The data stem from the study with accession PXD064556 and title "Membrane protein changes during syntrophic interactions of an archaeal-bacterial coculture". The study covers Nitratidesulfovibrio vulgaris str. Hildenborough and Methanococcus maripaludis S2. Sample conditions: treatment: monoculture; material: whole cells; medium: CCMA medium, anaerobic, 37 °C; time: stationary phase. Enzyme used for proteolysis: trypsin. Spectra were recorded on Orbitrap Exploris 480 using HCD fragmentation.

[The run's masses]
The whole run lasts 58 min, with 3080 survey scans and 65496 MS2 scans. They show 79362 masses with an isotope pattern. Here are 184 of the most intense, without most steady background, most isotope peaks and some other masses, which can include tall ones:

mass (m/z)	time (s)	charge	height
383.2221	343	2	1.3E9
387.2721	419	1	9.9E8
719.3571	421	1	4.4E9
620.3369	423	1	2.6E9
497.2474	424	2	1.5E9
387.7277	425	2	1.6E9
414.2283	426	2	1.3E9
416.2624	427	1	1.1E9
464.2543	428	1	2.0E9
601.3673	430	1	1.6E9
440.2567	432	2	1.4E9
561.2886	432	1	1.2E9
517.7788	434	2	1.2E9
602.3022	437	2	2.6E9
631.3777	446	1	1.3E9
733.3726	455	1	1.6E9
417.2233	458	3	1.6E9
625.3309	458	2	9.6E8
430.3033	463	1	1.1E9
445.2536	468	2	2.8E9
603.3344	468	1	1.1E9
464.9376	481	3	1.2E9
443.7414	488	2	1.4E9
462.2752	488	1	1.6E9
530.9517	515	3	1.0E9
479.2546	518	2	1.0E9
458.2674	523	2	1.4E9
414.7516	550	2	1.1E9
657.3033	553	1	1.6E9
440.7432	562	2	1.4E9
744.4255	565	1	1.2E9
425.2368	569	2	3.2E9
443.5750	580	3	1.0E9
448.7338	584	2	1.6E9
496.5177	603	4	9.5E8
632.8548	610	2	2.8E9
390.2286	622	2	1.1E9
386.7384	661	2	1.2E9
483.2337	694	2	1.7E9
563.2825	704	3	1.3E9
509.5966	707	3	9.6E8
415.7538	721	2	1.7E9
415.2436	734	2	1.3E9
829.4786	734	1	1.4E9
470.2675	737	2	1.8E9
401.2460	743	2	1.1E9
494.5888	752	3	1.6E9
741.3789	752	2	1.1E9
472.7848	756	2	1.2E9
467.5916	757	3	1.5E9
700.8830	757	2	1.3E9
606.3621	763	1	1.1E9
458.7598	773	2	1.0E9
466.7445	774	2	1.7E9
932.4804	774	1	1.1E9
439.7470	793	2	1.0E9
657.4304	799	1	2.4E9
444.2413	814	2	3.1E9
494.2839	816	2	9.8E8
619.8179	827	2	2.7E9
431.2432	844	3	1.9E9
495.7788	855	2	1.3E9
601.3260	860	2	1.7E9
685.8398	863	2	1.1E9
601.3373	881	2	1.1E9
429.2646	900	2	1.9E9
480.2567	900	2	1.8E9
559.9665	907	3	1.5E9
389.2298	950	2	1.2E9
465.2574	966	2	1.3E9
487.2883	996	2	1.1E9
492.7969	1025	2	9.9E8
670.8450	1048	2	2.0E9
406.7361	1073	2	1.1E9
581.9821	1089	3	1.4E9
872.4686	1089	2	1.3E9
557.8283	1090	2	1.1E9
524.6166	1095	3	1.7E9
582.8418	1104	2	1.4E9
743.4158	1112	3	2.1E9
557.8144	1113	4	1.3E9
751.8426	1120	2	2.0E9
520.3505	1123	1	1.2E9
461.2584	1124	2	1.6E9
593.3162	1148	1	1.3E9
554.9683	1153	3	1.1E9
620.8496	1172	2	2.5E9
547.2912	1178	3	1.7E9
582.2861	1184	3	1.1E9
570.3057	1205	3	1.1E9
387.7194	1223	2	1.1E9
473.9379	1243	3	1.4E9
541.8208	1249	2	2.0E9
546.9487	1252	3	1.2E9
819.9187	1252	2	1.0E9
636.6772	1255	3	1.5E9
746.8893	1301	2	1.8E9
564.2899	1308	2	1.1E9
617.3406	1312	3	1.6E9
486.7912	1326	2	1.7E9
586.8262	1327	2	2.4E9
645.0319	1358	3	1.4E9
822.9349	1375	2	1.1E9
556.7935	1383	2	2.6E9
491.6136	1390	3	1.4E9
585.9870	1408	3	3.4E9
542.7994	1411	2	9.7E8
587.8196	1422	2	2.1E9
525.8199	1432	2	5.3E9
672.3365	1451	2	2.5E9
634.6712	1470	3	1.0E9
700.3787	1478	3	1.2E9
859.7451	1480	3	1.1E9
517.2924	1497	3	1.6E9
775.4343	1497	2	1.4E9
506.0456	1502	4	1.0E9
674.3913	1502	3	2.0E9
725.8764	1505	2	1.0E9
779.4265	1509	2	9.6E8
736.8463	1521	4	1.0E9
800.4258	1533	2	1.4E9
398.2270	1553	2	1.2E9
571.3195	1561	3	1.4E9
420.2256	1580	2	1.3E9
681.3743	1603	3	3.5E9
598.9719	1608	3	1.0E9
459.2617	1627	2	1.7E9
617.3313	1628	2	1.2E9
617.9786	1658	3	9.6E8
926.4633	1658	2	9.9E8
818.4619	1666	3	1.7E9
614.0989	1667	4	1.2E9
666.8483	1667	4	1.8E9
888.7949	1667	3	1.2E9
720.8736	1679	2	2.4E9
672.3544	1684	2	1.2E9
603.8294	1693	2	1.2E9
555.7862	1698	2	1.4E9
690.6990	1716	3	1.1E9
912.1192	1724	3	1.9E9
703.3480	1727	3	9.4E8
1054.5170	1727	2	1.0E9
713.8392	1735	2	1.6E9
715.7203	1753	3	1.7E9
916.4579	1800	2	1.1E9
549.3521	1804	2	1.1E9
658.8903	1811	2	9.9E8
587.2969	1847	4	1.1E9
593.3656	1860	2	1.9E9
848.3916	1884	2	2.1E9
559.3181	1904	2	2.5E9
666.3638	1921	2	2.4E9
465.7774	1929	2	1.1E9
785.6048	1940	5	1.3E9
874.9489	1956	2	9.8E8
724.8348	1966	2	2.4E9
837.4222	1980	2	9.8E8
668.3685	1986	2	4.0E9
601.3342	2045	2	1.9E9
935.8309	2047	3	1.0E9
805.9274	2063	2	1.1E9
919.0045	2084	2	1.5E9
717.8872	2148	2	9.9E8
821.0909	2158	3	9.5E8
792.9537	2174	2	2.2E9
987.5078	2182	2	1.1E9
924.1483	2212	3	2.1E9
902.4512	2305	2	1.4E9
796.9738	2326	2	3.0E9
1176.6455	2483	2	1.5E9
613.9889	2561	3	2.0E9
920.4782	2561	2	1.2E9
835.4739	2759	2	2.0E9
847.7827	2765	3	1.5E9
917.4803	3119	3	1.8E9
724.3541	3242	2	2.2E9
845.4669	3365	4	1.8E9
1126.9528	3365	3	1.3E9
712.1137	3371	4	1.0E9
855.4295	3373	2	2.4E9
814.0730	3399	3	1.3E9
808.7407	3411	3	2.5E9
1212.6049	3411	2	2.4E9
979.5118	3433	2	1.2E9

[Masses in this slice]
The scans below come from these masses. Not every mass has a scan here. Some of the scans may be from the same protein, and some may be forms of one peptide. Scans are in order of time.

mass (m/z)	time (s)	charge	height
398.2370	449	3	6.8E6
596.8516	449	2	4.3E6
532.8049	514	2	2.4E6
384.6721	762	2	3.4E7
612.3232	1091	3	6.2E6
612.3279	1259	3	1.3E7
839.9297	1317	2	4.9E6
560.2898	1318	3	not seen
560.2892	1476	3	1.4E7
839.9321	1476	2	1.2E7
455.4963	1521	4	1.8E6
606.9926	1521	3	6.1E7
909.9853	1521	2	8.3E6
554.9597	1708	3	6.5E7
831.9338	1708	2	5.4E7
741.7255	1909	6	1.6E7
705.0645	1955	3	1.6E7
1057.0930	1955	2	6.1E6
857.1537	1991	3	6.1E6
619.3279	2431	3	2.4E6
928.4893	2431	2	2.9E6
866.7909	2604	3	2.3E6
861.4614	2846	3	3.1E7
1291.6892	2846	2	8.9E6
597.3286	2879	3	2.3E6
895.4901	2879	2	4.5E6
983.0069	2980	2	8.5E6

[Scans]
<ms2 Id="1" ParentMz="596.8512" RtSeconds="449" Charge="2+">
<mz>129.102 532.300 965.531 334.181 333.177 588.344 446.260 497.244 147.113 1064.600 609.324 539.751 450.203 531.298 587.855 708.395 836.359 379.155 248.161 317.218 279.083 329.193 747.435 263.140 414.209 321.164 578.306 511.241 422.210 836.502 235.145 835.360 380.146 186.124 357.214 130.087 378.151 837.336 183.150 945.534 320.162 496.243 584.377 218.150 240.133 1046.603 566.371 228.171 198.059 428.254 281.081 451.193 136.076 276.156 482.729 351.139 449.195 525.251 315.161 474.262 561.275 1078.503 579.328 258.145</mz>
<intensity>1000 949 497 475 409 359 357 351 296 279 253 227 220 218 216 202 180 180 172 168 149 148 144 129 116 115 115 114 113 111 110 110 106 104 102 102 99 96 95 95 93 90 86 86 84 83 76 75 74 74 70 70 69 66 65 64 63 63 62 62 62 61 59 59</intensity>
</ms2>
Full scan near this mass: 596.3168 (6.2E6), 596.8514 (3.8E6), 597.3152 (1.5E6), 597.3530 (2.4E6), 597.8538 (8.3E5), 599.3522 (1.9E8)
Putative IDs:
1. KVEKVYPTTK (99%)
Peak assignments: y1-H2O at 129.102; y1-NH3 at 130.087; imm Y at 136.076; y1 at 147.113; b2 at 228.171; y2 at 248.161; b3 at 357.214; y4-H2O at 428.254; y4 at 446.260; y8-H2O^2+ at 474.262; b5-H2O at 566.371; b5 at 584.377; prec-NH3^2+ at 588.344; y5 at 609.324; y6 at 708.395; b6 at 747.435; b8 at 945.534; y8 at 965.531; b9 at 1046.603; y9 at 1064.600

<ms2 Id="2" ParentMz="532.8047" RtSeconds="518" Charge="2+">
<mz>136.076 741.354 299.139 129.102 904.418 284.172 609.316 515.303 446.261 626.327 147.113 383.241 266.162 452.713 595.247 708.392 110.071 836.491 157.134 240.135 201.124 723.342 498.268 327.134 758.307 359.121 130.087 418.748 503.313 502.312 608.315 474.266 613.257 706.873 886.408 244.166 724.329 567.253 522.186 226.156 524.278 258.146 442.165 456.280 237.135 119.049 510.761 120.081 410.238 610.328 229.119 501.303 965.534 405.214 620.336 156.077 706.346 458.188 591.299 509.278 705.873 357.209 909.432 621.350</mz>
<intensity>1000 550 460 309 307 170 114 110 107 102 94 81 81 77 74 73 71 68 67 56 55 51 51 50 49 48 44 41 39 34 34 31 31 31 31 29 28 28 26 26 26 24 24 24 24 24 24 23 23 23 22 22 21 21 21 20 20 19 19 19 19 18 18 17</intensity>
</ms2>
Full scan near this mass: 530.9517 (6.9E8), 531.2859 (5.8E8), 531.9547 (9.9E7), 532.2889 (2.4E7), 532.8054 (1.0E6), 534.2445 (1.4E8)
Against scan 1, the neutral mass is about 128.09 Da lighter. The peaks in common include scan 1's y1, y4, y5, y6 and y8. Shifted by that mass: that scan's b3 to 229.119 (b2 here), b5 to 456.280 (b4 here).
Putative IDs:
1. VEKVYPTTK (99%)
Peak assignments: y1-H2O at 129.102; y1-NH3 at 130.087; imm Y at 136.076; y1 at 147.113; a2 at 201.124; b2 at 229.119; b3 at 357.209; y7-NH3^2+ at 410.238; y7^2+ at 418.748; y4 at 446.261; b4 at 456.280; y8-H2O^2+ at 474.266; y5 at 609.316; y6 at 708.392; y7 at 836.491; y8 at 965.534

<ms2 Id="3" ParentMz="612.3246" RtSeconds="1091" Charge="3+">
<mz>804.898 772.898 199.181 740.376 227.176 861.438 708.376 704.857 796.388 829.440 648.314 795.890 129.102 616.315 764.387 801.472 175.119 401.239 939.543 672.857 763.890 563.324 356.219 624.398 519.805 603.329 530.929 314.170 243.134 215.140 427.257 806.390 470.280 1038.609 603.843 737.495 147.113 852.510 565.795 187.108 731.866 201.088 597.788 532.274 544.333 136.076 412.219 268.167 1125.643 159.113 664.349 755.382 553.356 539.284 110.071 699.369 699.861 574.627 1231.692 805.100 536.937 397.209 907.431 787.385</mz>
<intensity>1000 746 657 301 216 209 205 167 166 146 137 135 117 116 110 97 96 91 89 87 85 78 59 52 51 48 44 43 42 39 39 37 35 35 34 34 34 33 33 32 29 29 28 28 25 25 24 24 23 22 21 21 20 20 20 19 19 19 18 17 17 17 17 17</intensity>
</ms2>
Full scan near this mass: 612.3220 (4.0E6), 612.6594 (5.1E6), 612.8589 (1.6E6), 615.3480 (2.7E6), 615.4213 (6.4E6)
Putative IDs:
1. IIEALTMM[+15.9949]DKENVRR (80%)
2. IIEALTM[+15.9949]MDKENVRR (20%)
The doubt is over which residue is modified.
Peak assignments (first sequence): y1 at 175.119; a2 at 199.181; int(EA) at 201.088; int(LT) at 215.140; b2 at 227.176; int(IE) at 243.134; int(IEA) at 314.170; b3 at 356.219; y6^2+ at 401.239; b4 at 427.257; y8^2+ at 532.274; y13^3+ at 536.937; y4 at 544.333; y9-CH4SO^2+ at 565.795; y14^3+ at 574.627; y9^2+ at 597.788; y10-CH4SO^2+ at 616.315; y10^2+ at 648.314; y11-CH4SO^2+ at 672.857; y11^2+ at 704.857; y12-CH4SO^2+ at 708.376; y12-NH3^2+ at 731.866; y12^2+ at 740.376; y13-CH4SO^2+ at 772.898; y13-H2O^2+ at 795.890; y13-NH3^2+ at 796.388; y6 at 801.472; y13^2+ at 804.898; y14-CH4SO^2+ at 829.440; y14^2+ at 861.438

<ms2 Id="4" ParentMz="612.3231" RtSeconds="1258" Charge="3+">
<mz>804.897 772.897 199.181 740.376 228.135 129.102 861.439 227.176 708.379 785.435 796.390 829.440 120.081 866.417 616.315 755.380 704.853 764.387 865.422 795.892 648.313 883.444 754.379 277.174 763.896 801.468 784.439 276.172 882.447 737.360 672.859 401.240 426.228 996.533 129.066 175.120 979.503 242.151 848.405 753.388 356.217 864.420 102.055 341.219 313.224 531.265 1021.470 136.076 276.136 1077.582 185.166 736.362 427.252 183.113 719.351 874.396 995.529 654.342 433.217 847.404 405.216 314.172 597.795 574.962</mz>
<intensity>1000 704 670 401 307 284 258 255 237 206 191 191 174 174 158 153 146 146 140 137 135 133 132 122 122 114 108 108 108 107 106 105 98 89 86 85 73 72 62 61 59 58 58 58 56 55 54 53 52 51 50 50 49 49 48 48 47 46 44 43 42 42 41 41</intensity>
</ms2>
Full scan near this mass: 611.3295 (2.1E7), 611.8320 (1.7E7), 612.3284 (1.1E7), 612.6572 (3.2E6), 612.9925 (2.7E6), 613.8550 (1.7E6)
Putative IDs:
1. IIEALTM[+15.9949]MDKENVRR (60%)
2. IIEALTMM[+15.9949]DKENVRR (40%)
The doubt is over which residue is modified.
Peak assignments (first sequence): imm E at 102.055; y1 at 175.120; a2 at 199.181; b2 at 227.176; int(IEA) at 314.172; b3 at 356.217; y6^2+ at 401.240; b4 at 427.252; y9^2+ at 597.795; y10-CH4SO^2+ at 616.315; y10^2+ at 648.313; y11-CH4SO^2+ at 672.859; y11^2+ at 704.853; y12-CH4SO^2+ at 708.379; y12^2+ at 740.376; y13-CH4SO^2+ at 772.897; y6-NH3 at 784.439; y13-H2O^2+ at 795.892; y13-NH3^2+ at 796.390; y6 at 801.468; y13^2+ at 804.897; y14-CH4SO^2+ at 829.440; y14^2+ at 861.439

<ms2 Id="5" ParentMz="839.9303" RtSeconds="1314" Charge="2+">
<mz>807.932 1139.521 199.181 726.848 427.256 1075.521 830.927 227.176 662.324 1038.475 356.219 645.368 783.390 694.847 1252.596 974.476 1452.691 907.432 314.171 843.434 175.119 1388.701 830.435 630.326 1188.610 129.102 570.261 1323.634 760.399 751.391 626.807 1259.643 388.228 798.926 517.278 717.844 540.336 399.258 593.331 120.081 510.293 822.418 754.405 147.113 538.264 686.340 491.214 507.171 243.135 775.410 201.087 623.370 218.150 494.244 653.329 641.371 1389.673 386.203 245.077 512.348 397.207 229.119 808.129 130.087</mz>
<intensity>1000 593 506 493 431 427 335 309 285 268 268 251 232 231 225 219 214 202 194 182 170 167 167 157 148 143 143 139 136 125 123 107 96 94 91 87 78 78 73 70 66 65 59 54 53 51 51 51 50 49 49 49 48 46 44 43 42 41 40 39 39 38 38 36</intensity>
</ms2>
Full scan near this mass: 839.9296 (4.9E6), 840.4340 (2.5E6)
Putative IDs:
1. IIEALTMM[+15.9949]DKENVR (98%)
Peak assignments: y1 at 175.119; a2 at 199.181; int(EA) at 201.087; b2 at 227.176; int(IE) at 243.135; int(IEA) at 314.171; b3 at 356.219; y3 at 388.228; a4 at 399.258; b4 at 427.256; a5 at 512.348; y4 at 517.278; y9-CH4SO^2+ at 538.264; b5 at 540.336; y9^2+ at 570.261; b6-H2O at 623.370; y10^2+ at 626.807; y11-CH4SO^2+ at 630.326; y5 at 645.368; y11^2+ at 662.324; y12-CH4SO^2+ at 694.847; y12-H2O^2+ at 717.844; y12^2+ at 726.848; y13-CH4SO^2+ at 751.391; y6 at 760.399; y13^2+ at 783.390; prec-CH4SO^2+ at 807.932; prec-H2O^2+ at 830.927; y7-CH4SO at 843.434; y7 at 907.432; y8-CH4SO at 974.476; y8 at 1038.475; y9-CH4SO at 1075.521; y9 at 1139.521; y10-CH4SO at 1188.610; y10 at 1252.596; y11-CH4SO at 1259.643; y11 at 1323.634; y12 at 1452.691

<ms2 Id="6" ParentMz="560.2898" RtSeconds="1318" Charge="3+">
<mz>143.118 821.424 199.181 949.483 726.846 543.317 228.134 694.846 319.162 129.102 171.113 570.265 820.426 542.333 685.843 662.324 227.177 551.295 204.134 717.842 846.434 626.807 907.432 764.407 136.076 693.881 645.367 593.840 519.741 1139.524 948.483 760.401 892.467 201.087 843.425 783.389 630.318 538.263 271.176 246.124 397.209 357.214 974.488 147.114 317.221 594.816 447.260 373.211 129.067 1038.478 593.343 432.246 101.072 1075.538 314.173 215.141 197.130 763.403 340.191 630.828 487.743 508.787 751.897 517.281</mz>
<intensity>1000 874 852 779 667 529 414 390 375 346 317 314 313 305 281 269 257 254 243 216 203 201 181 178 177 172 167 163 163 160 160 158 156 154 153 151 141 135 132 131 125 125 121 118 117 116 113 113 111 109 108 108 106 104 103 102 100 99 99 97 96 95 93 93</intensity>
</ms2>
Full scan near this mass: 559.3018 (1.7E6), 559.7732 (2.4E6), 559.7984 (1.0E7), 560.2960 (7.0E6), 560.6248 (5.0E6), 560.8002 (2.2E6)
The same neutral mass as scan 5, in a different charge state and at about the same time. Recurring here: that scan's y7, y8, y9, y9^2+, y10^2+, y11^2+, y12^2+ and y13^2+.
Putative IDs:
1. IIEALTMM[+15.9949]DKENVR (98%)
Peak assignments: a2 at 199.181; b2 at 227.177; int(IEA) at 314.173; y8-CH4SO^2+ at 487.743; y8^2+ at 519.741; y9-CH4SO^2+ at 538.263; y9^2+ at 570.265; y10^2+ at 626.807; y5 at 645.367; y11^2+ at 662.324; y12-CH4SO^2+ at 694.846; y12-H2O^2+ at 717.842; y12^2+ at 726.846; y6 at 760.401; y13^2+ at 783.389; y7 at 907.432; y8 at 1038.478; y9 at 1139.524
Likely also present: GLGAGGYPEIGK/2 at m/z 559.80, with y1 at 147.114; b2 at 171.113; y2 at 204.134; b3 at 228.134; y3 at 317.221; y5 at 543.317; y7 at 763.403; y8 at 820.426; y10 at 948.483

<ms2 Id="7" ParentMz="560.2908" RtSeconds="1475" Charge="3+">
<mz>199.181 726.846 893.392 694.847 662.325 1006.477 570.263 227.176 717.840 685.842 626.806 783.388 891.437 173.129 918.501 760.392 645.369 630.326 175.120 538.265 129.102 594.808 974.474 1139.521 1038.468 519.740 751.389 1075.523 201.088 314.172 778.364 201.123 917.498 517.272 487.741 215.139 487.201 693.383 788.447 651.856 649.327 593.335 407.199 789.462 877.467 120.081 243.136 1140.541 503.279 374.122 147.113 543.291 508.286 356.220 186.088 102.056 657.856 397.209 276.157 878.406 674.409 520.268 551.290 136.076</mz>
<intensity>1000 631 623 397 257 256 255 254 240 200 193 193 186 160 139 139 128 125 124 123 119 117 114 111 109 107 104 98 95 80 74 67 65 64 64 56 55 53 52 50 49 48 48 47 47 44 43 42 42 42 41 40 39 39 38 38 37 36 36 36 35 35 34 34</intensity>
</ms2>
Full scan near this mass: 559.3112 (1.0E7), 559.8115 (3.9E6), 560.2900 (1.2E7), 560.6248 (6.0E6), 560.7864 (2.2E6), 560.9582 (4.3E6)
The same precursor as scan 6, but 3 min later. A modification may sit on another residue here, which would move the fragments between the two sites. Recurring here: that scan's y8, y8^2+, y9, y9^2+, y10^2+, y11^2+, y12^2+ and y13^2+.
Putative IDs:
1. IIEALTM[+15.9949]MDKENVR (98%)
Peak assignments: imm E at 102.056; y1 at 175.120; a2 at 199.181; int(EA) at 201.088; int(LT) at 215.139; b2 at 227.176; int(IE) at 243.136; int(IEA) at 314.172; b3 at 356.220; y8-CH4SO^2+ at 487.741; y4 at 517.272; y8^2+ at 519.740; y9-CH4SO^2+ at 538.265; y9^2+ at 570.263; y10-CH4SO^2+ at 594.808; y10^2+ at 626.806; y11-CH4SO^2+ at 630.326; y5 at 645.369; y11^2+ at 662.325; y12-CH4SO^2+ at 694.847; y12-H2O^2+ at 717.840; y12^2+ at 726.846; y13-CH4SO^2+ at 751.389; y6 at 760.392; y13^2+ at 783.388; y7 at 891.437; y8-CH4SO at 974.474; y8 at 1038.468; y9-CH4SO at 1075.523; y9 at 1139.521

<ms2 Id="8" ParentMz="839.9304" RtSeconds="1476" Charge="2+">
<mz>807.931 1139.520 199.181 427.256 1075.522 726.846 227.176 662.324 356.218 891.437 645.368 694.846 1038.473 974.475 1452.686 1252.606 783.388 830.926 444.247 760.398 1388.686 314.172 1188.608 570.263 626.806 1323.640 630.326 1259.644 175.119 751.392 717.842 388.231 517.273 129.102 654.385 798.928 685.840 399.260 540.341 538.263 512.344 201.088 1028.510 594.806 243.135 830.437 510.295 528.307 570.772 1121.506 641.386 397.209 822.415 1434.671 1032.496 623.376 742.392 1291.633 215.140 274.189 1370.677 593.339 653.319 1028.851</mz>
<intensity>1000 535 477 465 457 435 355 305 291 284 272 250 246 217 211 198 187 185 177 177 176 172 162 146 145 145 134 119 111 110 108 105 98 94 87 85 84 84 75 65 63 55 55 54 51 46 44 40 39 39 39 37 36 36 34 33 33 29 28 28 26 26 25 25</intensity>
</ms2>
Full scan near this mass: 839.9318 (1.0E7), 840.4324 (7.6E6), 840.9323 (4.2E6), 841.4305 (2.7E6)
The same precursor as scan 5, but 3 min later. A modification may sit on another residue here, which would move the fragments between the two sites. The peaks in common include scan 5's y9^2+, y10, y10^2+, y11, y11^2+, y12, y12^2+ and y13^2+.
Putative IDs:
1. IIEALTM[+15.9949]MDKENVR (98%)
Peak assignments: y1 at 175.119; a2 at 199.181; int(EA) at 201.088; int(LT) at 215.140; b2 at 227.176; int(IE) at 243.135; y2 at 274.189; int(IEA) at 314.172; b3 at 356.218; y3 at 388.231; a4 at 399.260; b4 at 427.256; a5 at 512.344; y4 at 517.273; y9-CH4SO^2+ at 538.263; b5 at 540.341; y9^2+ at 570.263; y10-CH4SO^2+ at 594.806; b6-H2O at 623.376; y10^2+ at 626.806; y11-CH4SO^2+ at 630.326; b6 at 641.386; y5 at 645.368; y11-H2O^2+ at 653.319; y11^2+ at 662.324; y12-CH4SO^2+ at 694.846; y12-H2O^2+ at 717.842; y12^2+ at 726.846; y6-H2O at 742.392; y13-CH4SO^2+ at 751.392; y6 at 760.398; y13^2+ at 783.388; prec-CH4SO^2+ at 807.931; prec-H2O^2+ at 830.926; y7 at 891.437; y8-CH4SO at 974.475; y8 at 1038.473; y9-CH4SO at 1075.522; y9-H2O at 1121.506; y9 at 1139.520; y10-CH4SO at 1188.608; y10 at 1252.606; y11-CH4SO at 1259.644; b11 at 1291.633; y11 at 1323.640; y12-CH4SO at 1388.686; y12-H2O at 1434.671; y12 at 1452.686

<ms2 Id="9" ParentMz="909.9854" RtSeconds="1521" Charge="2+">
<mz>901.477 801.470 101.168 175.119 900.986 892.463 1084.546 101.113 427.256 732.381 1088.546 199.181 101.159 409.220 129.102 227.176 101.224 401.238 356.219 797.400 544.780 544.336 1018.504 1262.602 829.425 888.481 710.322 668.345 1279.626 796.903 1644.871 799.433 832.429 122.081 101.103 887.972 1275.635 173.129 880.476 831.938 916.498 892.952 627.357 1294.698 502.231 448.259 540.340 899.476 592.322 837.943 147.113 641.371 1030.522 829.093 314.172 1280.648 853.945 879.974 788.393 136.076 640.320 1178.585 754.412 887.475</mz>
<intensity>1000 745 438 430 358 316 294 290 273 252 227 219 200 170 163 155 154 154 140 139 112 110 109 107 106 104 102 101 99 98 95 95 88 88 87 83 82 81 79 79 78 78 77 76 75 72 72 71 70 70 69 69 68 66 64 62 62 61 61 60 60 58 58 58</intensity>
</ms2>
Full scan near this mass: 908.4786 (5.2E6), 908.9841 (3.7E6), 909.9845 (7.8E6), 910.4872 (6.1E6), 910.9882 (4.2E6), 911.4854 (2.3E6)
Compared with scan 7, this peptide measures about 140.11 Da heavier. Recurring here: scan 7's b2, b3 and y1. Moved by the same mass, divided by the ion's charge: that scan's y8 to 1178.585 (y9 here), y9 to 1279.626 (y10 here), y9^2+ to 640.320 (y10^2+ here), y11^2+ to 732.381 (y12^2+ here), y12^2+ to 796.903 (y13^2+ here).
Putative IDs:
1. IIEALTMMDKENVRR (99%)
Peak assignments: y1 at 175.119; a2 at 199.181; b2 at 227.176; int(IEA) at 314.172; b3 at 356.219; b4 at 427.256; b5 at 540.340; y4 at 544.336; y10^2+ at 640.320; y12^2+ at 732.381; b7-H2O at 754.412; y13-NH3^2+ at 788.393; y13^2+ at 796.903; y13^2+ iso1 at 797.400; y6 at 801.470; y7-NH3 at 899.476; prec-H2O^2+ at 900.986; prec-NH3^2+ at 901.477; y7 at 916.498; b9 at 1018.504; y8-NH3 at 1030.522; y9 at 1178.585; y10-NH3 at 1262.602; b11 at 1275.635; y10 at 1279.626

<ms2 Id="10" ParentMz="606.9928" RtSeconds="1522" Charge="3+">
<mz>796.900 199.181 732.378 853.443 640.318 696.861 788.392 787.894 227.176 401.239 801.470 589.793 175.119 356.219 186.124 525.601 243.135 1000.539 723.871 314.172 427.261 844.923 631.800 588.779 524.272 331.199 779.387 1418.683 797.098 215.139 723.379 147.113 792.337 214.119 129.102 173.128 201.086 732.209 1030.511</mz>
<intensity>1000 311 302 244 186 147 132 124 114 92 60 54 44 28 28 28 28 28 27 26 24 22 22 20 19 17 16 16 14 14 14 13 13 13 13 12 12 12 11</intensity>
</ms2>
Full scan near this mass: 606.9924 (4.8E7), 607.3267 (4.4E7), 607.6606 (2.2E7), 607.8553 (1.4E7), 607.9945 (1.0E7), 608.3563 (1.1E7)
The same neutral mass as scan 9, at another charge and at about the same time. Shared peaks include that scan's b2, b3, y1, y6, y10^2+, y12^2+ and y13^2+.
Putative IDs:
1. IIEALTMMDKENVRR (99%)
Peak assignments: y1 at 175.119; int(NV-CO) at 186.124; a2 at 199.181; int(EA) at 201.086; int(NV) at 214.119; int(LT) at 215.139; b2 at 227.176; int(IE) at 243.135; int(IEA) at 314.172; b3 at 356.219; y6^2+ at 401.239; y8^2+ at 524.272; y9^2+ at 589.793; y10-NH3^2+ at 631.800; y10^2+ at 640.318; y11^2+ at 696.861; y12-H2O^2+ at 723.379; y12-NH3^2+ at 723.871; y12^2+ at 732.378; y13-H2O^2+ at 787.894; y13-NH3^2+ at 788.392; y13^2+ at 796.900; y6 at 801.470; y14-NH3^2+ at 844.923; y14^2+ at 853.443; y8-NH3 at 1030.511

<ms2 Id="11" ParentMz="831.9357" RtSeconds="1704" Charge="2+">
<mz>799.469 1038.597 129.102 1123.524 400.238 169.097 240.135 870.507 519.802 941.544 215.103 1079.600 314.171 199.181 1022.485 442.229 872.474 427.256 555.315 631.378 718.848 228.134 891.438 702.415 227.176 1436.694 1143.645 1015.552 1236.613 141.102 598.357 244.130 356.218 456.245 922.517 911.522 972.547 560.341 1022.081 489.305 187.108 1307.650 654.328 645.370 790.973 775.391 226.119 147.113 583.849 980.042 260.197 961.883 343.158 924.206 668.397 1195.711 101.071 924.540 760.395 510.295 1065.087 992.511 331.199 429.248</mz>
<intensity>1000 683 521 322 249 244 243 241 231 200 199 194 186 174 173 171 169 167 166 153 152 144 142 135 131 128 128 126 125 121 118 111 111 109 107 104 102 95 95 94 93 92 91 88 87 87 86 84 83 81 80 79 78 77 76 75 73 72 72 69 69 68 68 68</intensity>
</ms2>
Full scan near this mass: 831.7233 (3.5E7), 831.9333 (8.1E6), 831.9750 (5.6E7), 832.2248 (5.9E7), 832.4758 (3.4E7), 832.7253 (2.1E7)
Compared with scan 5, the neutral mass is about 15.99 Da lighter. Recurring here: that scan's b2, b3, b4, y5 and y6. Shifted by that mass: scan 5's y7 to 891.438, y8 to 1022.485, y9 to 1123.524, y10 to 1236.613, y11 to 1307.650.
Putative IDs:
1. IIEALTMMDKENVR (99%)
Peak assignments: a2 at 199.181; b2 at 227.176; b3 at 356.218; b4 at 427.256; y5 at 645.370; y11^2+ at 654.328; y12^2+ at 718.848; y6 at 760.395; y13^2+ at 775.391; y7 at 891.438; y8 at 1022.485; y9 at 1123.524; y10 at 1236.613; y11 at 1307.650; y12 at 1436.694
Likely also present: VDVQLLKDGKVVASKFDTVDKPAAPAAATQLK/4 at m/z 831.72, with y1 at 147.113; b2 at 215.103; y2 at 260.197; b3 at 314.171; b4 at 442.229; y4 at 489.305; b5 at 555.315; y5 at 560.341; y6 at 631.378; b6 at 668.397; y7 at 702.415; y8 at 799.469; y9 at 870.507; b8 at 911.522; y10 at 941.544; y11 at 1038.597; b11 at 1195.711

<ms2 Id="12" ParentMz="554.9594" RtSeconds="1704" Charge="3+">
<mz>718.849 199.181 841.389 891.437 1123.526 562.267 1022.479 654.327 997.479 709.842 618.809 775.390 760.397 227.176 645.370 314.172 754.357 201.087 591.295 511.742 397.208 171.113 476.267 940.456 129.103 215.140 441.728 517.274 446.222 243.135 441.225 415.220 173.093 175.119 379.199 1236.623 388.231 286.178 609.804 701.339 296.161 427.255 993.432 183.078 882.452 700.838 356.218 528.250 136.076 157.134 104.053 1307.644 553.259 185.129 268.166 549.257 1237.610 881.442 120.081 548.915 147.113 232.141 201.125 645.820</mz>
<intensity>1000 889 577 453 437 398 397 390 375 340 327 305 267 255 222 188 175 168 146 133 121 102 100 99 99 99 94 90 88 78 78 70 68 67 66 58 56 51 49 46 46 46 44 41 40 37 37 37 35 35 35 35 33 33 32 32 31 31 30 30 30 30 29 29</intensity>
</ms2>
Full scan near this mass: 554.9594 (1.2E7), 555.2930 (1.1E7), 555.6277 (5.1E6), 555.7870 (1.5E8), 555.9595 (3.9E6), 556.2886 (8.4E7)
The same neutral mass as scan 11, at another charge and at about the same time. Recurring here: scan 11's y6, y7, y8, y9, y11, y11^2+, y12^2+ and y13^2+.
Putative IDs:
1. IIEALTMMDKENVR (99%)
Peak assignments: imm M at 104.053; int(AL-CO) at 157.134; int(EA-CO) at 173.093; y1 at 175.119; int(EA-H2O) at 183.078; int(AL) at 185.129; a2 at 199.181; int(EA) at 201.087; int(LT) at 215.140; b2 at 227.176; int(IE) at 243.135; int(ALT-H2O) at 268.166; int(ALT) at 286.178; int(IEA-H2O) at 296.161; int(IEA) at 314.172; b3 at 356.218; y3 at 388.231; int(EALT) at 415.220; b4 at 427.255; y7^2+ at 446.222; y8^2+ at 511.742; y4 at 517.274; y9-H2O^2+ at 553.259; y9^2+ at 562.267; y10-H2O^2+ at 609.804; y10^2+ at 618.809; y5 at 645.370; y11-NH3^2+ at 645.820; y11^2+ at 654.327; y12-H2O^2+ at 709.842; y12^2+ at 718.849; y6 at 760.397; y13^2+ at 775.390; y7 at 891.437; y8 at 1022.479; y9 at 1123.526; y11 at 1307.644
Likely also present: IGVSYDMLGR/2 at m/z 555.79, with b2 at 171.113; y2 at 232.141; y4 at 476.267; y5 at 591.295; y6 at 754.357; y7 at 841.389; y8 at 940.456; y9 at 997.479

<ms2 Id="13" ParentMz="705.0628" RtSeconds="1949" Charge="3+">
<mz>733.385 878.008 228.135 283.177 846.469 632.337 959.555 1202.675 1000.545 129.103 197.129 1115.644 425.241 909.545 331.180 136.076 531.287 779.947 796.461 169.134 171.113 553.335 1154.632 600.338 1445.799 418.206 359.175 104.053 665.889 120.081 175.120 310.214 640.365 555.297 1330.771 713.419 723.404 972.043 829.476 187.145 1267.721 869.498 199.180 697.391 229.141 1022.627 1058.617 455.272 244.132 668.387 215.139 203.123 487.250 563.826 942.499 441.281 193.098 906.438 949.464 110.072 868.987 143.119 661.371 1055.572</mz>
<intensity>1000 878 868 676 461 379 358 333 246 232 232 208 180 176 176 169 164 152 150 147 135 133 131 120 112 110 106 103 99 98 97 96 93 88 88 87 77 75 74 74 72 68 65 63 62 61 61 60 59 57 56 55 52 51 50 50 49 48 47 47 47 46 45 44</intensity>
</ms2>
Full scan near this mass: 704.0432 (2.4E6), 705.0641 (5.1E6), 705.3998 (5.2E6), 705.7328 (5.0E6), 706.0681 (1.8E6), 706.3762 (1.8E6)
Putative IDs:
1. IGGMPVIDKSGVLITTINER (99%)
Peak assignments: imm M at 104.053; a2 at 143.119; int(PV-CO) at 169.134; b2 at 171.113; y1 at 175.120; int(IT-CO) at 187.145; int(PV) at 197.129; int(IT) at 215.139; b3 at 228.135; int(DK) at 244.132; int(PVI) at 310.214; a4 at 331.180; b4 at 359.175; y3 at 418.206; int(PVID) at 425.241; y4 at 531.287; int(PVIDK) at 553.335; b6 at 555.297; y5 at 632.337; int(PVIDKS) at 640.365; y12^2+ at 665.889; b7 at 668.387; y13^2+ at 723.404; y6 at 733.385; y14^2+ at 779.947; y15^2+ at 829.476; y7 at 846.469; y16-NH3^2+ at 869.498; y16^2+ at 878.008; y8 at 959.555; y18^2+ at 972.043; y19^2+ at 1000.545; y9 at 1058.617; y10 at 1115.644; b12 at 1154.632; y11 at 1202.675; b13 at 1267.721; y12 at 1330.771; y13 at 1445.799

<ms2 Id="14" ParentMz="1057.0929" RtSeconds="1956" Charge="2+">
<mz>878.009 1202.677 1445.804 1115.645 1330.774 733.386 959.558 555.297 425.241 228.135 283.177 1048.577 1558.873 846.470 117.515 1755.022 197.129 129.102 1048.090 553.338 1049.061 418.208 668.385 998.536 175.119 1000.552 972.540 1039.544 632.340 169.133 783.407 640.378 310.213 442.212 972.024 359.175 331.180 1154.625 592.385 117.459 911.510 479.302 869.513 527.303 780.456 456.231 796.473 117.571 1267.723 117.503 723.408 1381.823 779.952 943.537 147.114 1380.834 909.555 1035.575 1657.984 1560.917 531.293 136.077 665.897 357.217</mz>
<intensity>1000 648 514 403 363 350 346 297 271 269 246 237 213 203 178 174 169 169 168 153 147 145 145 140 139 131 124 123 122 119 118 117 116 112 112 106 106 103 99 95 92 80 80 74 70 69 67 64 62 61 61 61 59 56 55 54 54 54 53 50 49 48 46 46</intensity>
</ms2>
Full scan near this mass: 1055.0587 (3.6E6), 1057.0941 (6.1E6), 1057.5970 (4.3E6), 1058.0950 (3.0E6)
Same neutral mass as scan 13, in a different charge state and at about the same time. Recurring here: that scan's y12, y12^2+, y13, y13^2+, y14^2+, y16^2+, y18^2+ and y19^2+.
Putative IDs:
1. IGGMPVIDKSGVLITTINER (99%)
Peak assignments: int(PV-CO) at 169.133; y1 at 175.119; int(PV) at 197.129; b3 at 228.135; int(PVI) at 310.213; a4 at 331.180; int(IDK) at 357.217; b4 at 359.175; y3 at 418.208; int(PVID) at 425.241; b5 at 456.231; a6 at 527.303; y4 at 531.293; int(PVIDK) at 553.338; b6 at 555.297; y5 at 632.340; y12^2+ at 665.897; b7 at 668.385; y13^2+ at 723.408; y6 at 733.386; y14^2+ at 779.952; y14^2+ iso1 at 780.456; b8 at 783.407; y7 at 846.470; y16^2+ at 878.009; b9 at 911.510; y17^2+ at 943.537; y8 at 959.558; y18^2+ at 972.024; b10 at 998.536; y19^2+ at 1000.552; prec-H2O^2+ at 1048.090; prec-NH3^2+ at 1048.577; y10 at 1115.645; b12 at 1154.625; y11 at 1202.677; b13 at 1267.723; y12 at 1330.774; y13 at 1445.804; y14 at 1558.873; y15 at 1657.984; y16 at 1755.022

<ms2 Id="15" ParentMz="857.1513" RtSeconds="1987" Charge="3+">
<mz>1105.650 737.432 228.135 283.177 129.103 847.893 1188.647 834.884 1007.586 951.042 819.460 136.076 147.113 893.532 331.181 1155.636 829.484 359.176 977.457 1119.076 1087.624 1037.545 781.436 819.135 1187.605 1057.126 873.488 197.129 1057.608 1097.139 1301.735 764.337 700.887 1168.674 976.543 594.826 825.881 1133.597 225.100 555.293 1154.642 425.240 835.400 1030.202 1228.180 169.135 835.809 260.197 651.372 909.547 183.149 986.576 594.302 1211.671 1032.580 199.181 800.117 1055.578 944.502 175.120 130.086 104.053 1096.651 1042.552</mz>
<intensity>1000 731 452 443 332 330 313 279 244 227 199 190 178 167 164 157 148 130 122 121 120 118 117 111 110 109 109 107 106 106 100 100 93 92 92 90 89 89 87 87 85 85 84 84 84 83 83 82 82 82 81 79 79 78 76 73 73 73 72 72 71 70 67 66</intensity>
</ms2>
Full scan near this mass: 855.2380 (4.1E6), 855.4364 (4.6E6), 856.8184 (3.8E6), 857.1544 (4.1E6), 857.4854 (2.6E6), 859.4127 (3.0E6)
Putative IDs:
1. IGGMPVIDKSGVLITTINERDVIK via the M+1 peak (99%)
Peak assignments: imm M at 104.053; y1-H2O at 129.103; y1-NH3 at 130.086; y1 at 147.113; int(PV-CO) at 169.135; int(PV) at 197.129; b3 at 228.135; y2 at 260.197; a4 at 331.181; b4 at 359.176; int(PVID) at 425.240; b6 at 555.293; y10^2+ at 594.826; y11^2+ at 651.372; y22^3+ at 800.117; y15^2+ at 829.484; y7 at 873.488; y16^2+ at 893.532; y17^2+ at 951.042; y8 at 986.576; y18^2+ at 1007.586; b11-H2O at 1037.545; y19^2+ at 1057.126; y9 at 1087.624; y20-H2O^2+ at 1096.651; y20-NH3^2+ at 1097.139; y20^2+ at 1105.650; b12 at 1154.642; b12 iso1 at 1155.636; y10 at 1188.647; b23^2+ at 1211.671; y23^2+ at 1228.180; y11 at 1301.735

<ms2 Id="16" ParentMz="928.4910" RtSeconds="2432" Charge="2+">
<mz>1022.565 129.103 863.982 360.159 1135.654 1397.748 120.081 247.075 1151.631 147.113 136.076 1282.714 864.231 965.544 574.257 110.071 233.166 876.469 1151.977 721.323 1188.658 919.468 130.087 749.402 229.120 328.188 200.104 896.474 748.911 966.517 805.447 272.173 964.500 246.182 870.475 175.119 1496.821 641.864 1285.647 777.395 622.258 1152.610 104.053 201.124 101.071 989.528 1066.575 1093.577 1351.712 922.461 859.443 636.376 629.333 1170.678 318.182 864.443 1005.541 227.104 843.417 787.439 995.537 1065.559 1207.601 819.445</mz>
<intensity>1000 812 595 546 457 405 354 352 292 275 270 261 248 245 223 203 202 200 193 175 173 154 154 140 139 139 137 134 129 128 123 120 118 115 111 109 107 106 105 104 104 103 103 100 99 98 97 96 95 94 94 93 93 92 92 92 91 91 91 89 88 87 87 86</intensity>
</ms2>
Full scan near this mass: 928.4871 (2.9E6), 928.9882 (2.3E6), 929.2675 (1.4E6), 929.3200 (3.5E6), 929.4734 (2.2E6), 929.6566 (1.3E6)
Putative IDs:
1. MDIVDFLGGGSKYNLVK (99%)
Peak assignments: imm M at 104.053; imm F at 120.081; y1-H2O at 129.103; y1-NH3 at 130.087; imm Y at 136.076; y1 at 147.113; int(DI-CO) at 201.124; int(DI) at 229.120; y2 at 246.182; b2 at 247.075; int(FLG) at 318.182; int(DIV) at 328.188; b3 at 360.159; b5 at 574.257; y5 at 636.376; y12^2+ at 641.864; b6 at 721.323; y14^2+ at 748.911; y15^2+ at 805.447; y9 at 965.544; y10-NH3 at 1005.541; y10 at 1022.565; y11 at 1135.654; y12 at 1282.714; y13 at 1397.748; y14 at 1496.821

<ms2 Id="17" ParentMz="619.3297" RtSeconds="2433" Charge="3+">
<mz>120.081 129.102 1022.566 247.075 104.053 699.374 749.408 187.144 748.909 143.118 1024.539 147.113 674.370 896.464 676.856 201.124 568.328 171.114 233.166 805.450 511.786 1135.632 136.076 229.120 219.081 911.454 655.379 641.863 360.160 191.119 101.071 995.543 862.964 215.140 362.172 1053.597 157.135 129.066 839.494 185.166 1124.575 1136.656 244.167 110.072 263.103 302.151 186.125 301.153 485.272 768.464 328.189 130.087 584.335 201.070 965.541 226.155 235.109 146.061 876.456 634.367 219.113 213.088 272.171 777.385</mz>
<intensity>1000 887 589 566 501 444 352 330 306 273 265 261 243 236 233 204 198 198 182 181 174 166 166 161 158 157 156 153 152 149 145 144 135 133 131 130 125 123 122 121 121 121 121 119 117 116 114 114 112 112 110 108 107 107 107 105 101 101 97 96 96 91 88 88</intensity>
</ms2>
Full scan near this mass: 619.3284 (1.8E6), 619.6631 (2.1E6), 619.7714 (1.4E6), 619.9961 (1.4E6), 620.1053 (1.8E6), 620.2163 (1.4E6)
The same neutral mass as scan 16, at another charge and at about the same time. The peaks in common include that scan's b2, b3, y1, y9, y10, y12^2+, y14^2+ and y15^2+.
Putative IDs:
1. MDIVDFLGGGSKYNLVK (99%)
Peak assignments: imm M at 104.053; imm F at 120.081; y1-H2O at 129.102; y1-NH3 at 130.087; imm Y at 136.076; int(LG-CO) at 143.118; y1 at 147.113; int(LG) at 171.114; int(DI-CO) at 201.124; a2 at 219.081; int(DI) at 229.120; int(DF-CO) at 235.109; b2 at 247.075; int(DF) at 263.103; int(DIV) at 328.189; b3 at 360.160; int(VDF) at 362.172; y10^2+ at 511.786; y11^2+ at 568.328; y12^2+ at 641.863; y13^2+ at 699.374; y14^2+ at 748.909; y14^2+ iso1 at 749.408; y15^2+ at 805.450; y16^2+ at 862.964; y9 at 965.541; y10 at 1022.566

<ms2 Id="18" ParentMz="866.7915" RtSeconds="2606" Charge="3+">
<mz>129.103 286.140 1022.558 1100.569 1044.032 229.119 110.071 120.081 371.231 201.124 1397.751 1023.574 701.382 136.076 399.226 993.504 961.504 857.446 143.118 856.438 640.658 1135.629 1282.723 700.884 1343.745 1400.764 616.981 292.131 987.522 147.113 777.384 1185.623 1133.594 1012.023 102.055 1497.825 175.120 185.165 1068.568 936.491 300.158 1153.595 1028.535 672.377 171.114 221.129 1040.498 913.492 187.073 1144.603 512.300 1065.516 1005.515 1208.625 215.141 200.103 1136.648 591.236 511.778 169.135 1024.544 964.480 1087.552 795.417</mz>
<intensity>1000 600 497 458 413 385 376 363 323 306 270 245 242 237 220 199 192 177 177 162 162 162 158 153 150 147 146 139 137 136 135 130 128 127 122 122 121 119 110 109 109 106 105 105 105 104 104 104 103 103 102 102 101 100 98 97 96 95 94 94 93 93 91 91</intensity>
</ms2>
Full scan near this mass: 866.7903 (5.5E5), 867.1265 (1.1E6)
Relative to scan 16, the neutral mass is about 742.39 Da heavier. Recurring here: scan 16's y1, y10, y11, y12 and y13.
Putative IDs:
1. VEGILTNM[+15.9949]DIVDFLGGGSKYNLVK (90%)
Peak assignments: imm E at 102.055; imm F at 120.081; y1-H2O at 129.103; imm Y at 136.076; int(GI-CO) at 143.118; y1 at 147.113; int(GI) at 171.114; int(EG) at 187.073; a2 at 201.124; int(LT) at 215.141; b2 at 229.119; b3 at 286.140; int(EGI) at 300.158; a4 at 371.231; b4 at 399.226; y10^2+ at 511.778; b5 at 512.300; b8-H2O at 856.438; b8-H2O iso1 at 857.446; y17^2+ at 936.491; y18-CH4SO^2+ at 961.504; y18^2+ at 993.504; y10 at 1022.558; y19^2+ at 1044.032; y20-CH4SO^2+ at 1068.568; y20^2+ at 1100.569; y11 at 1135.629; y22^2+ at 1185.623; y12 at 1282.723; y13 at 1397.751

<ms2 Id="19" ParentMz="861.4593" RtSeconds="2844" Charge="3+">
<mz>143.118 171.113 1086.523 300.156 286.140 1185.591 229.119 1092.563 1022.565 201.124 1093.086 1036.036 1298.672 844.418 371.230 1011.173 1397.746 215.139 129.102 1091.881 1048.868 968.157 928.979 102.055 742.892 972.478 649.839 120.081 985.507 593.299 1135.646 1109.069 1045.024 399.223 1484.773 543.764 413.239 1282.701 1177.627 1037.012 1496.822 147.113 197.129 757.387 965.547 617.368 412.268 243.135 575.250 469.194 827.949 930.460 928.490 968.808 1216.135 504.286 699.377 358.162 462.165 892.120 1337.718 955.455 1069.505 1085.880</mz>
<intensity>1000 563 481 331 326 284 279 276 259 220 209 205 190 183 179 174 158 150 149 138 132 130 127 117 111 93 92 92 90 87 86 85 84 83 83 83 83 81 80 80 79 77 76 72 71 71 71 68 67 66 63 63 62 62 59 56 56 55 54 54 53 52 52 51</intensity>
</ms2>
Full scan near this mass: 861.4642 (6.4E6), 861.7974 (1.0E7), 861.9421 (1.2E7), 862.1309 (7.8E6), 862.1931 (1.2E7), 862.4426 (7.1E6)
Compared with scan 18, this peptide measures about 16.00 Da lighter. Recurring here: scan 18's b2, b3, b4, y1, y10, y11, y12 and y13. Shifted by that mass, divided by the ion's charge: scan 18's y17^2+ to 928.490, y18^2+ to 985.507, y19^2+ to 1036.036, y20^2+ to 1092.563, y22^2+ to 1177.627.
Putative IDs:
1. VEGILTNMDIVDFLGGGSKYNLVK (99%)
Peak assignments: imm E at 102.055; imm F at 120.081; y1-H2O at 129.102; y1 at 147.113; a2 at 201.124; b2 at 229.119; b3 at 286.140; a4 at 371.230; b4 at 399.223; int(TNMD) at 462.165; y13^2+ at 699.377; y17^2+ at 928.490; b9-H2O at 955.455; y9 at 965.547; y18^2+ at 985.507; y10 at 1022.565; y19^2+ at 1036.036; y20^2+ at 1092.563; y11 at 1135.646; y22^2+ at 1177.627; y12 at 1282.701; y13 at 1397.746; y14 at 1496.822
Likely also present: AVELEDLNETIKTMSDGISVLVNQSSEEHKK/4 at m/z 861.69, with b2 at 171.113; b3 at 300.156; y3 at 412.268; b4 at 413.239; y6 at 757.387; y7 at 844.418; y8 at 972.478; y9 at 1086.523; y10 at 1185.591; y11 at 1298.672; y13 at 1484.773

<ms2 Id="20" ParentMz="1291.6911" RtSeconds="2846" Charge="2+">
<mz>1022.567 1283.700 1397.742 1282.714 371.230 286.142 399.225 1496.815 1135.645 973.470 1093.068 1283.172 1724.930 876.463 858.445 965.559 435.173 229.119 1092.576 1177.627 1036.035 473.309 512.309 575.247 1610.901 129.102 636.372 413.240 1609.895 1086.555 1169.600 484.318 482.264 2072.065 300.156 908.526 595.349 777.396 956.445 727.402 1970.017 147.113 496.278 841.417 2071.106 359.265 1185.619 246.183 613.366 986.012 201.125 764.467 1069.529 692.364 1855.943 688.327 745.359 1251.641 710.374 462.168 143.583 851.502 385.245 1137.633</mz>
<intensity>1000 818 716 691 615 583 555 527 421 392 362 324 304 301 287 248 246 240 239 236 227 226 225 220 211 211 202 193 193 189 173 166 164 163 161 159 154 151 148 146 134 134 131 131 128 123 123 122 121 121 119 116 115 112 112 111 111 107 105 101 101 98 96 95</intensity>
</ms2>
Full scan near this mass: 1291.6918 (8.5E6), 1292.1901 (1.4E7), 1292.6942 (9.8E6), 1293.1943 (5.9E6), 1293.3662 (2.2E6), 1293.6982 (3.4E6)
Same neutral mass as scan 19, at another charge and at about the same time. Shared peaks include scan 19's y10, y11, y12, y13, y14, y19^2+, y20^2+ and y22^2+.
Putative IDs:
1. VEGILTNMDIVDFLGGGSKYNLVK (99%)
Peak assignments: y1-H2O at 129.102; y1 at 147.113; a2 at 201.125; b2 at 229.119; y2 at 246.183; b3 at 286.142; int(EGI) at 300.156; y3 at 359.265; a4 at 371.230; int(GILT) at 385.245; b4 at 399.225; int(EGIL) at 413.240; int(TNMD) at 462.168; y4 at 473.309; a5 at 484.318; b5 at 512.309; b6-H2O at 595.349; b6 at 613.366; y5 at 636.372; b7-NH3 at 710.374; b7 at 727.402; y6 at 764.467; b8-NH3 at 841.417; y7 at 851.502; b8 at 858.445; y8 at 908.526; b9-NH3 at 956.445; y9 at 965.559; b9 at 973.470; y10 at 1022.567; y19^2+ at 1036.035; b10-NH3 at 1069.529; b10 at 1086.555; y20^2+ at 1092.576; y11 at 1135.645; y22^2+ at 1177.627; b11 at 1185.619; y12 at 1282.714; prec-NH3^2+ at 1283.172; y13 at 1397.742; y14 at 1496.815; y15 at 1609.895; y15 iso1 at 1610.901; y16 at 1724.930; y17 at 1855.943; y18 at 1970.017

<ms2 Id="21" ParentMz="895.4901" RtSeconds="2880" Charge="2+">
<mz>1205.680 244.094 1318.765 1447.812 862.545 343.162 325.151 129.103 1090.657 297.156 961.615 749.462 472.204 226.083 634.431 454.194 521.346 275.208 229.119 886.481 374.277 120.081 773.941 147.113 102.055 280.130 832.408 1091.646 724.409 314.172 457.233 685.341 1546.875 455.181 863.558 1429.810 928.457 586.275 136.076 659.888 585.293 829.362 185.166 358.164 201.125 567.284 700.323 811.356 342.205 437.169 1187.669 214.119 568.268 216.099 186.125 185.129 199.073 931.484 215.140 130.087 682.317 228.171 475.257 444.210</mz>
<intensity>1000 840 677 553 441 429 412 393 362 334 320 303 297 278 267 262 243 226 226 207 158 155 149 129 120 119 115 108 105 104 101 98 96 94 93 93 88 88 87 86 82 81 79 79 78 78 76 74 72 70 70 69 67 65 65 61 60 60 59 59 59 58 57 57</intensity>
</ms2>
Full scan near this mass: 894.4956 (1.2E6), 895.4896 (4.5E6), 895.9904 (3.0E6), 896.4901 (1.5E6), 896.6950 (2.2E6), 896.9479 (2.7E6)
Putative IDs:
1. ENVELDEVIDLFVKK (99%)
Peak assignments: a1 at 102.055; imm F at 120.081; y1-H2O at 129.103; y1-NH3 at 130.087; y1 at 147.113; int(NV-CO) at 186.125; int(VE-CO) at 201.125; int(NV) at 214.119; a2 at 216.099; b2-H2O at 226.083; int(VK) at 228.171; int(VE) at 229.119; b2 at 244.094; y2 at 275.208; b3-H2O at 325.151; int(VEL) at 342.205; b3 at 343.162; int(ELD) at 358.164; y3 at 374.277; a4 at 444.210; b4-H2O at 454.194; b4-NH3 at 455.181; int(VELD) at 457.233; b4 at 472.204; int(DLFV) at 475.257; y4 at 521.346; b5-H2O at 567.284; b5-NH3 at 568.268; b5 at 585.293; y5 at 634.431; y11^2+ at 659.888; b6 at 700.323; y12^2+ at 724.409; y6 at 749.462; y13^2+ at 773.941; b7-H2O at 811.356; b7 at 829.362; y7 at 862.545; prec-H2O^2+ at 886.481; y8 at 961.615; y9 at 1090.657; y10-H2O at 1187.669; y10 at 1205.680; y11 at 1318.765; y12-H2O at 1429.810; y12 at 1447.812; y13 at 1546.875

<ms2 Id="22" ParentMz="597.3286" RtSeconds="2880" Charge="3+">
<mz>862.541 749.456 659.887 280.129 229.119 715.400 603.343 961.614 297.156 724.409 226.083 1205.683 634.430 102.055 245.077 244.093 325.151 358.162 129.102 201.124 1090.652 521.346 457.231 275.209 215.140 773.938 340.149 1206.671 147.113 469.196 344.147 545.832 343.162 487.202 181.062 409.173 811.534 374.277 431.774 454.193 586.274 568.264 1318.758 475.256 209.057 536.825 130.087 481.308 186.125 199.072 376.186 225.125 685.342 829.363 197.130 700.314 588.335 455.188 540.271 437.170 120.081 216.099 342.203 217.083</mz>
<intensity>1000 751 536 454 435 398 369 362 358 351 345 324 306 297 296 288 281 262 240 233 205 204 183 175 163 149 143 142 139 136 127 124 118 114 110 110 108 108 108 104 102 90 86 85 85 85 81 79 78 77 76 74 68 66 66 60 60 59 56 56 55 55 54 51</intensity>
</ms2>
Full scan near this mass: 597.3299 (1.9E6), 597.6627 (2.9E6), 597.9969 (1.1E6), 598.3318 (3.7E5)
Same neutral mass as scan 21, in a different charge state and at about the same time. The peaks in common include scan 21's y7, y8, y9, y10, y11, y11^2+, y12^2+ and y13^2+.
Putative IDs:
1. ENVELDEVIDLFVKK (99%)
Peak assignments: a1 at 102.055; imm F at 120.081; y1-H2O at 129.102; y1-NH3 at 130.087; y1 at 147.113; int(VE-CO) at 201.124; a2 at 216.099; int(DE-CO) at 217.083; b2-H2O at 226.083; int(VE) at 229.119; b2 at 244.093; int(DE) at 245.077; y2 at 275.209; b3-H2O at 325.151; int(ELD-H2O) at 340.149; int(VEL) at 342.203; b3 at 343.162; int(DEV) at 344.147; int(ELD) at 358.162; y3 at 374.277; int(DLF) at 376.186; y7^2+ at 431.774; b4-H2O at 454.193; int(VELD) at 457.231; int(DLFV) at 475.256; y8^2+ at 481.308; int(ELDE) at 487.202; y4 at 521.346; y9-H2O^2+ at 536.825; y9^2+ at 545.832; b5-NH3 at 568.264; y10^2+ at 603.343; y5 at 634.430; y11^2+ at 659.887; b6 at 700.314; y12-H2O^2+ at 715.400; y12^2+ at 724.409; y6 at 749.456; y13^2+ at 773.938; b7 at 829.363; y7 at 862.541; y8 at 961.614; y9 at 1090.652; y10 at 1205.683; y11 at 1318.758

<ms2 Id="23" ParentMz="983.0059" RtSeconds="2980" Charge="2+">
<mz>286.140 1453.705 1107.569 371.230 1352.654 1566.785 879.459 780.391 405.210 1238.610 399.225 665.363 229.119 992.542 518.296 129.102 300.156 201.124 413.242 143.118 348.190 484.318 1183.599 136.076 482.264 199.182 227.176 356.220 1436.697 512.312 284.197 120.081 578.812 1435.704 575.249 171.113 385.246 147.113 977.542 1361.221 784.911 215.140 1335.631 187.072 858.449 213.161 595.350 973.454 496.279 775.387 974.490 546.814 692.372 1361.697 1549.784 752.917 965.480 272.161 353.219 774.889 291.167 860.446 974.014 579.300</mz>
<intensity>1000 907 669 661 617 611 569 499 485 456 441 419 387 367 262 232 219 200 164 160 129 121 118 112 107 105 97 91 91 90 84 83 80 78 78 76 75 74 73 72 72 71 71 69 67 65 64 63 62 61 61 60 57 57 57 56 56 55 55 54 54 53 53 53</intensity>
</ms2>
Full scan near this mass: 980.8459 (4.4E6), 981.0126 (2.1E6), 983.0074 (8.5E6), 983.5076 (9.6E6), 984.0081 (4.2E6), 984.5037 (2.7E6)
Compared with scan 19, this peptide measures about 617.36 Da lighter. Shared peaks include that scan's b2, b3, b4 and y1. Moved by the same mass: that scan's y9 to 348.190 (y4 here), y10 to 405.210 (y5 here), y11 to 518.296 (y6 here), y13 to 780.391 (y8 here), y14 to 879.459 (y9 here).
Putative IDs:
1. VEGILTNMDIVDFLGGGSK (99%)
Peak assignments: imm F at 120.081; y1-H2O at 129.102; int(GI-CO) at 143.118; y1 at 147.113; int(GI) at 171.113; int(EG) at 187.072; int(IL-CO) at 199.182; a2 at 201.124; int(IV) at 213.161; int(LT) at 215.140; int(IL) at 227.176; b2 at 229.119; int(GIL) at 284.197; b3 at 286.140; y3 at 291.167; int(EGI) at 300.156; y4 at 348.190; a4 at 371.230; int(GILT) at 385.246; b4 at 399.225; y5 at 405.210; int(EGIL) at 413.242; a5 at 484.318; b5 at 512.312; y6 at 518.296; b6-H2O at 595.350; y7 at 665.363; y15-H2O^2+ at 774.889; y15-NH3^2+ at 775.387; y8 at 780.391; b8 at 858.449; y9 at 879.459; prec-NH3^2+ at 974.490; y10 at 992.542; y11 at 1107.569; y12 at 1238.610; y13-NH3 at 1335.631; y13 at 1352.654; y14-H2O at 1435.704; y14-H2O iso1 at 1436.697; y14 at 1453.705; y15 at 1566.785

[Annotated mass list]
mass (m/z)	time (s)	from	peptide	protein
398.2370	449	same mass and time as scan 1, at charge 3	KVEKVYPTTK	CBS domain (Q6LXU5)
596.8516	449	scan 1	KVEKVYPTTK	CBS domain (Q6LXU5)
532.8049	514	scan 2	VEKVYPTTK	CBS domain (Q6LXU5)
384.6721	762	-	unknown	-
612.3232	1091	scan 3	IIEALTMM[+15.9949]DKENVRR (site uncertain)	CBS domain (Q6LXU5)
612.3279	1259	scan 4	IIEALTM[+15.9949]MDKENVRR (site uncertain)	CBS domain (Q6LXU5)
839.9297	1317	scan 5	IIEALTMM[+15.9949]DKENVR	CBS domain (Q6LXU5)
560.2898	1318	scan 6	IIEALTMM[+15.9949]DKENVR	CBS domain (Q6LXU5)
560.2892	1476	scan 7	IIEALTM[+15.9949]MDKENVR	CBS domain (Q6LXU5)
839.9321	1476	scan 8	IIEALTM[+15.9949]MDKENVR	CBS domain (Q6LXU5)
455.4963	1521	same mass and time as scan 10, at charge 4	IIEALTMMDKENVRR	CBS domain (Q6LXU5)
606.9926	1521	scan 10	IIEALTMMDKENVRR	CBS domain (Q6LXU5)
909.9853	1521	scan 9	IIEALTMMDKENVRR	CBS domain (Q6LXU5)
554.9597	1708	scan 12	IIEALTMMDKENVR	CBS domain (Q6LXU5)
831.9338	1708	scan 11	IIEALTMMDKENVR	CBS domain (Q6LXU5)
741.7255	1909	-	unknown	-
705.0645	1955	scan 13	IGGMPVIDKSGVLITTINER	CBS domain (Q6LXU5)
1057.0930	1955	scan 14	IGGMPVIDKSGVLITTINER	CBS domain (Q6LXU5)
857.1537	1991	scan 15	IGGMPVIDKSGVLITTINERDVIK via the M+1 peak	CBS domain (Q6LXU5)
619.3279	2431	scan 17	MDIVDFLGGGSKYNLVK	CBS domain (Q6LXU5)
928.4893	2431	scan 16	MDIVDFLGGGSKYNLVK	CBS domain (Q6LXU5)
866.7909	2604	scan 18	VEGILTNM[+15.9949]DIVDFLGGGSKYNLVK	CBS domain (Q6LXU5)
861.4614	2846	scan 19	VEGILTNMDIVDFLGGGSKYNLVK	CBS domain (Q6LXU5)
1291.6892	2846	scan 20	VEGILTNMDIVDFLGGGSKYNLVK	CBS domain (Q6LXU5)
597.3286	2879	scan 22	ENVELDEVIDLFVKK	CBS domain (Q6LXU5)
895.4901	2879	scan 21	ENVELDEVIDLFVKK	CBS domain (Q6LXU5)
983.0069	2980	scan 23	VEGILTNMDIVDFLGGGSK	CBS domain (Q6LXU5)

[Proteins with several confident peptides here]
- Scans 1, 2, 3, 4, 5, 6, 7, 8, 9, 10, 11, 12, 13, 14, 15, 16, 17, 18, 19, 20, 21, 22 and 23: 10 peptides of CBS domain (MMP1252, Q6LXU5). These scans cover residues 11-35, 46-69, 97-111 and 113-136 of its 279 residues.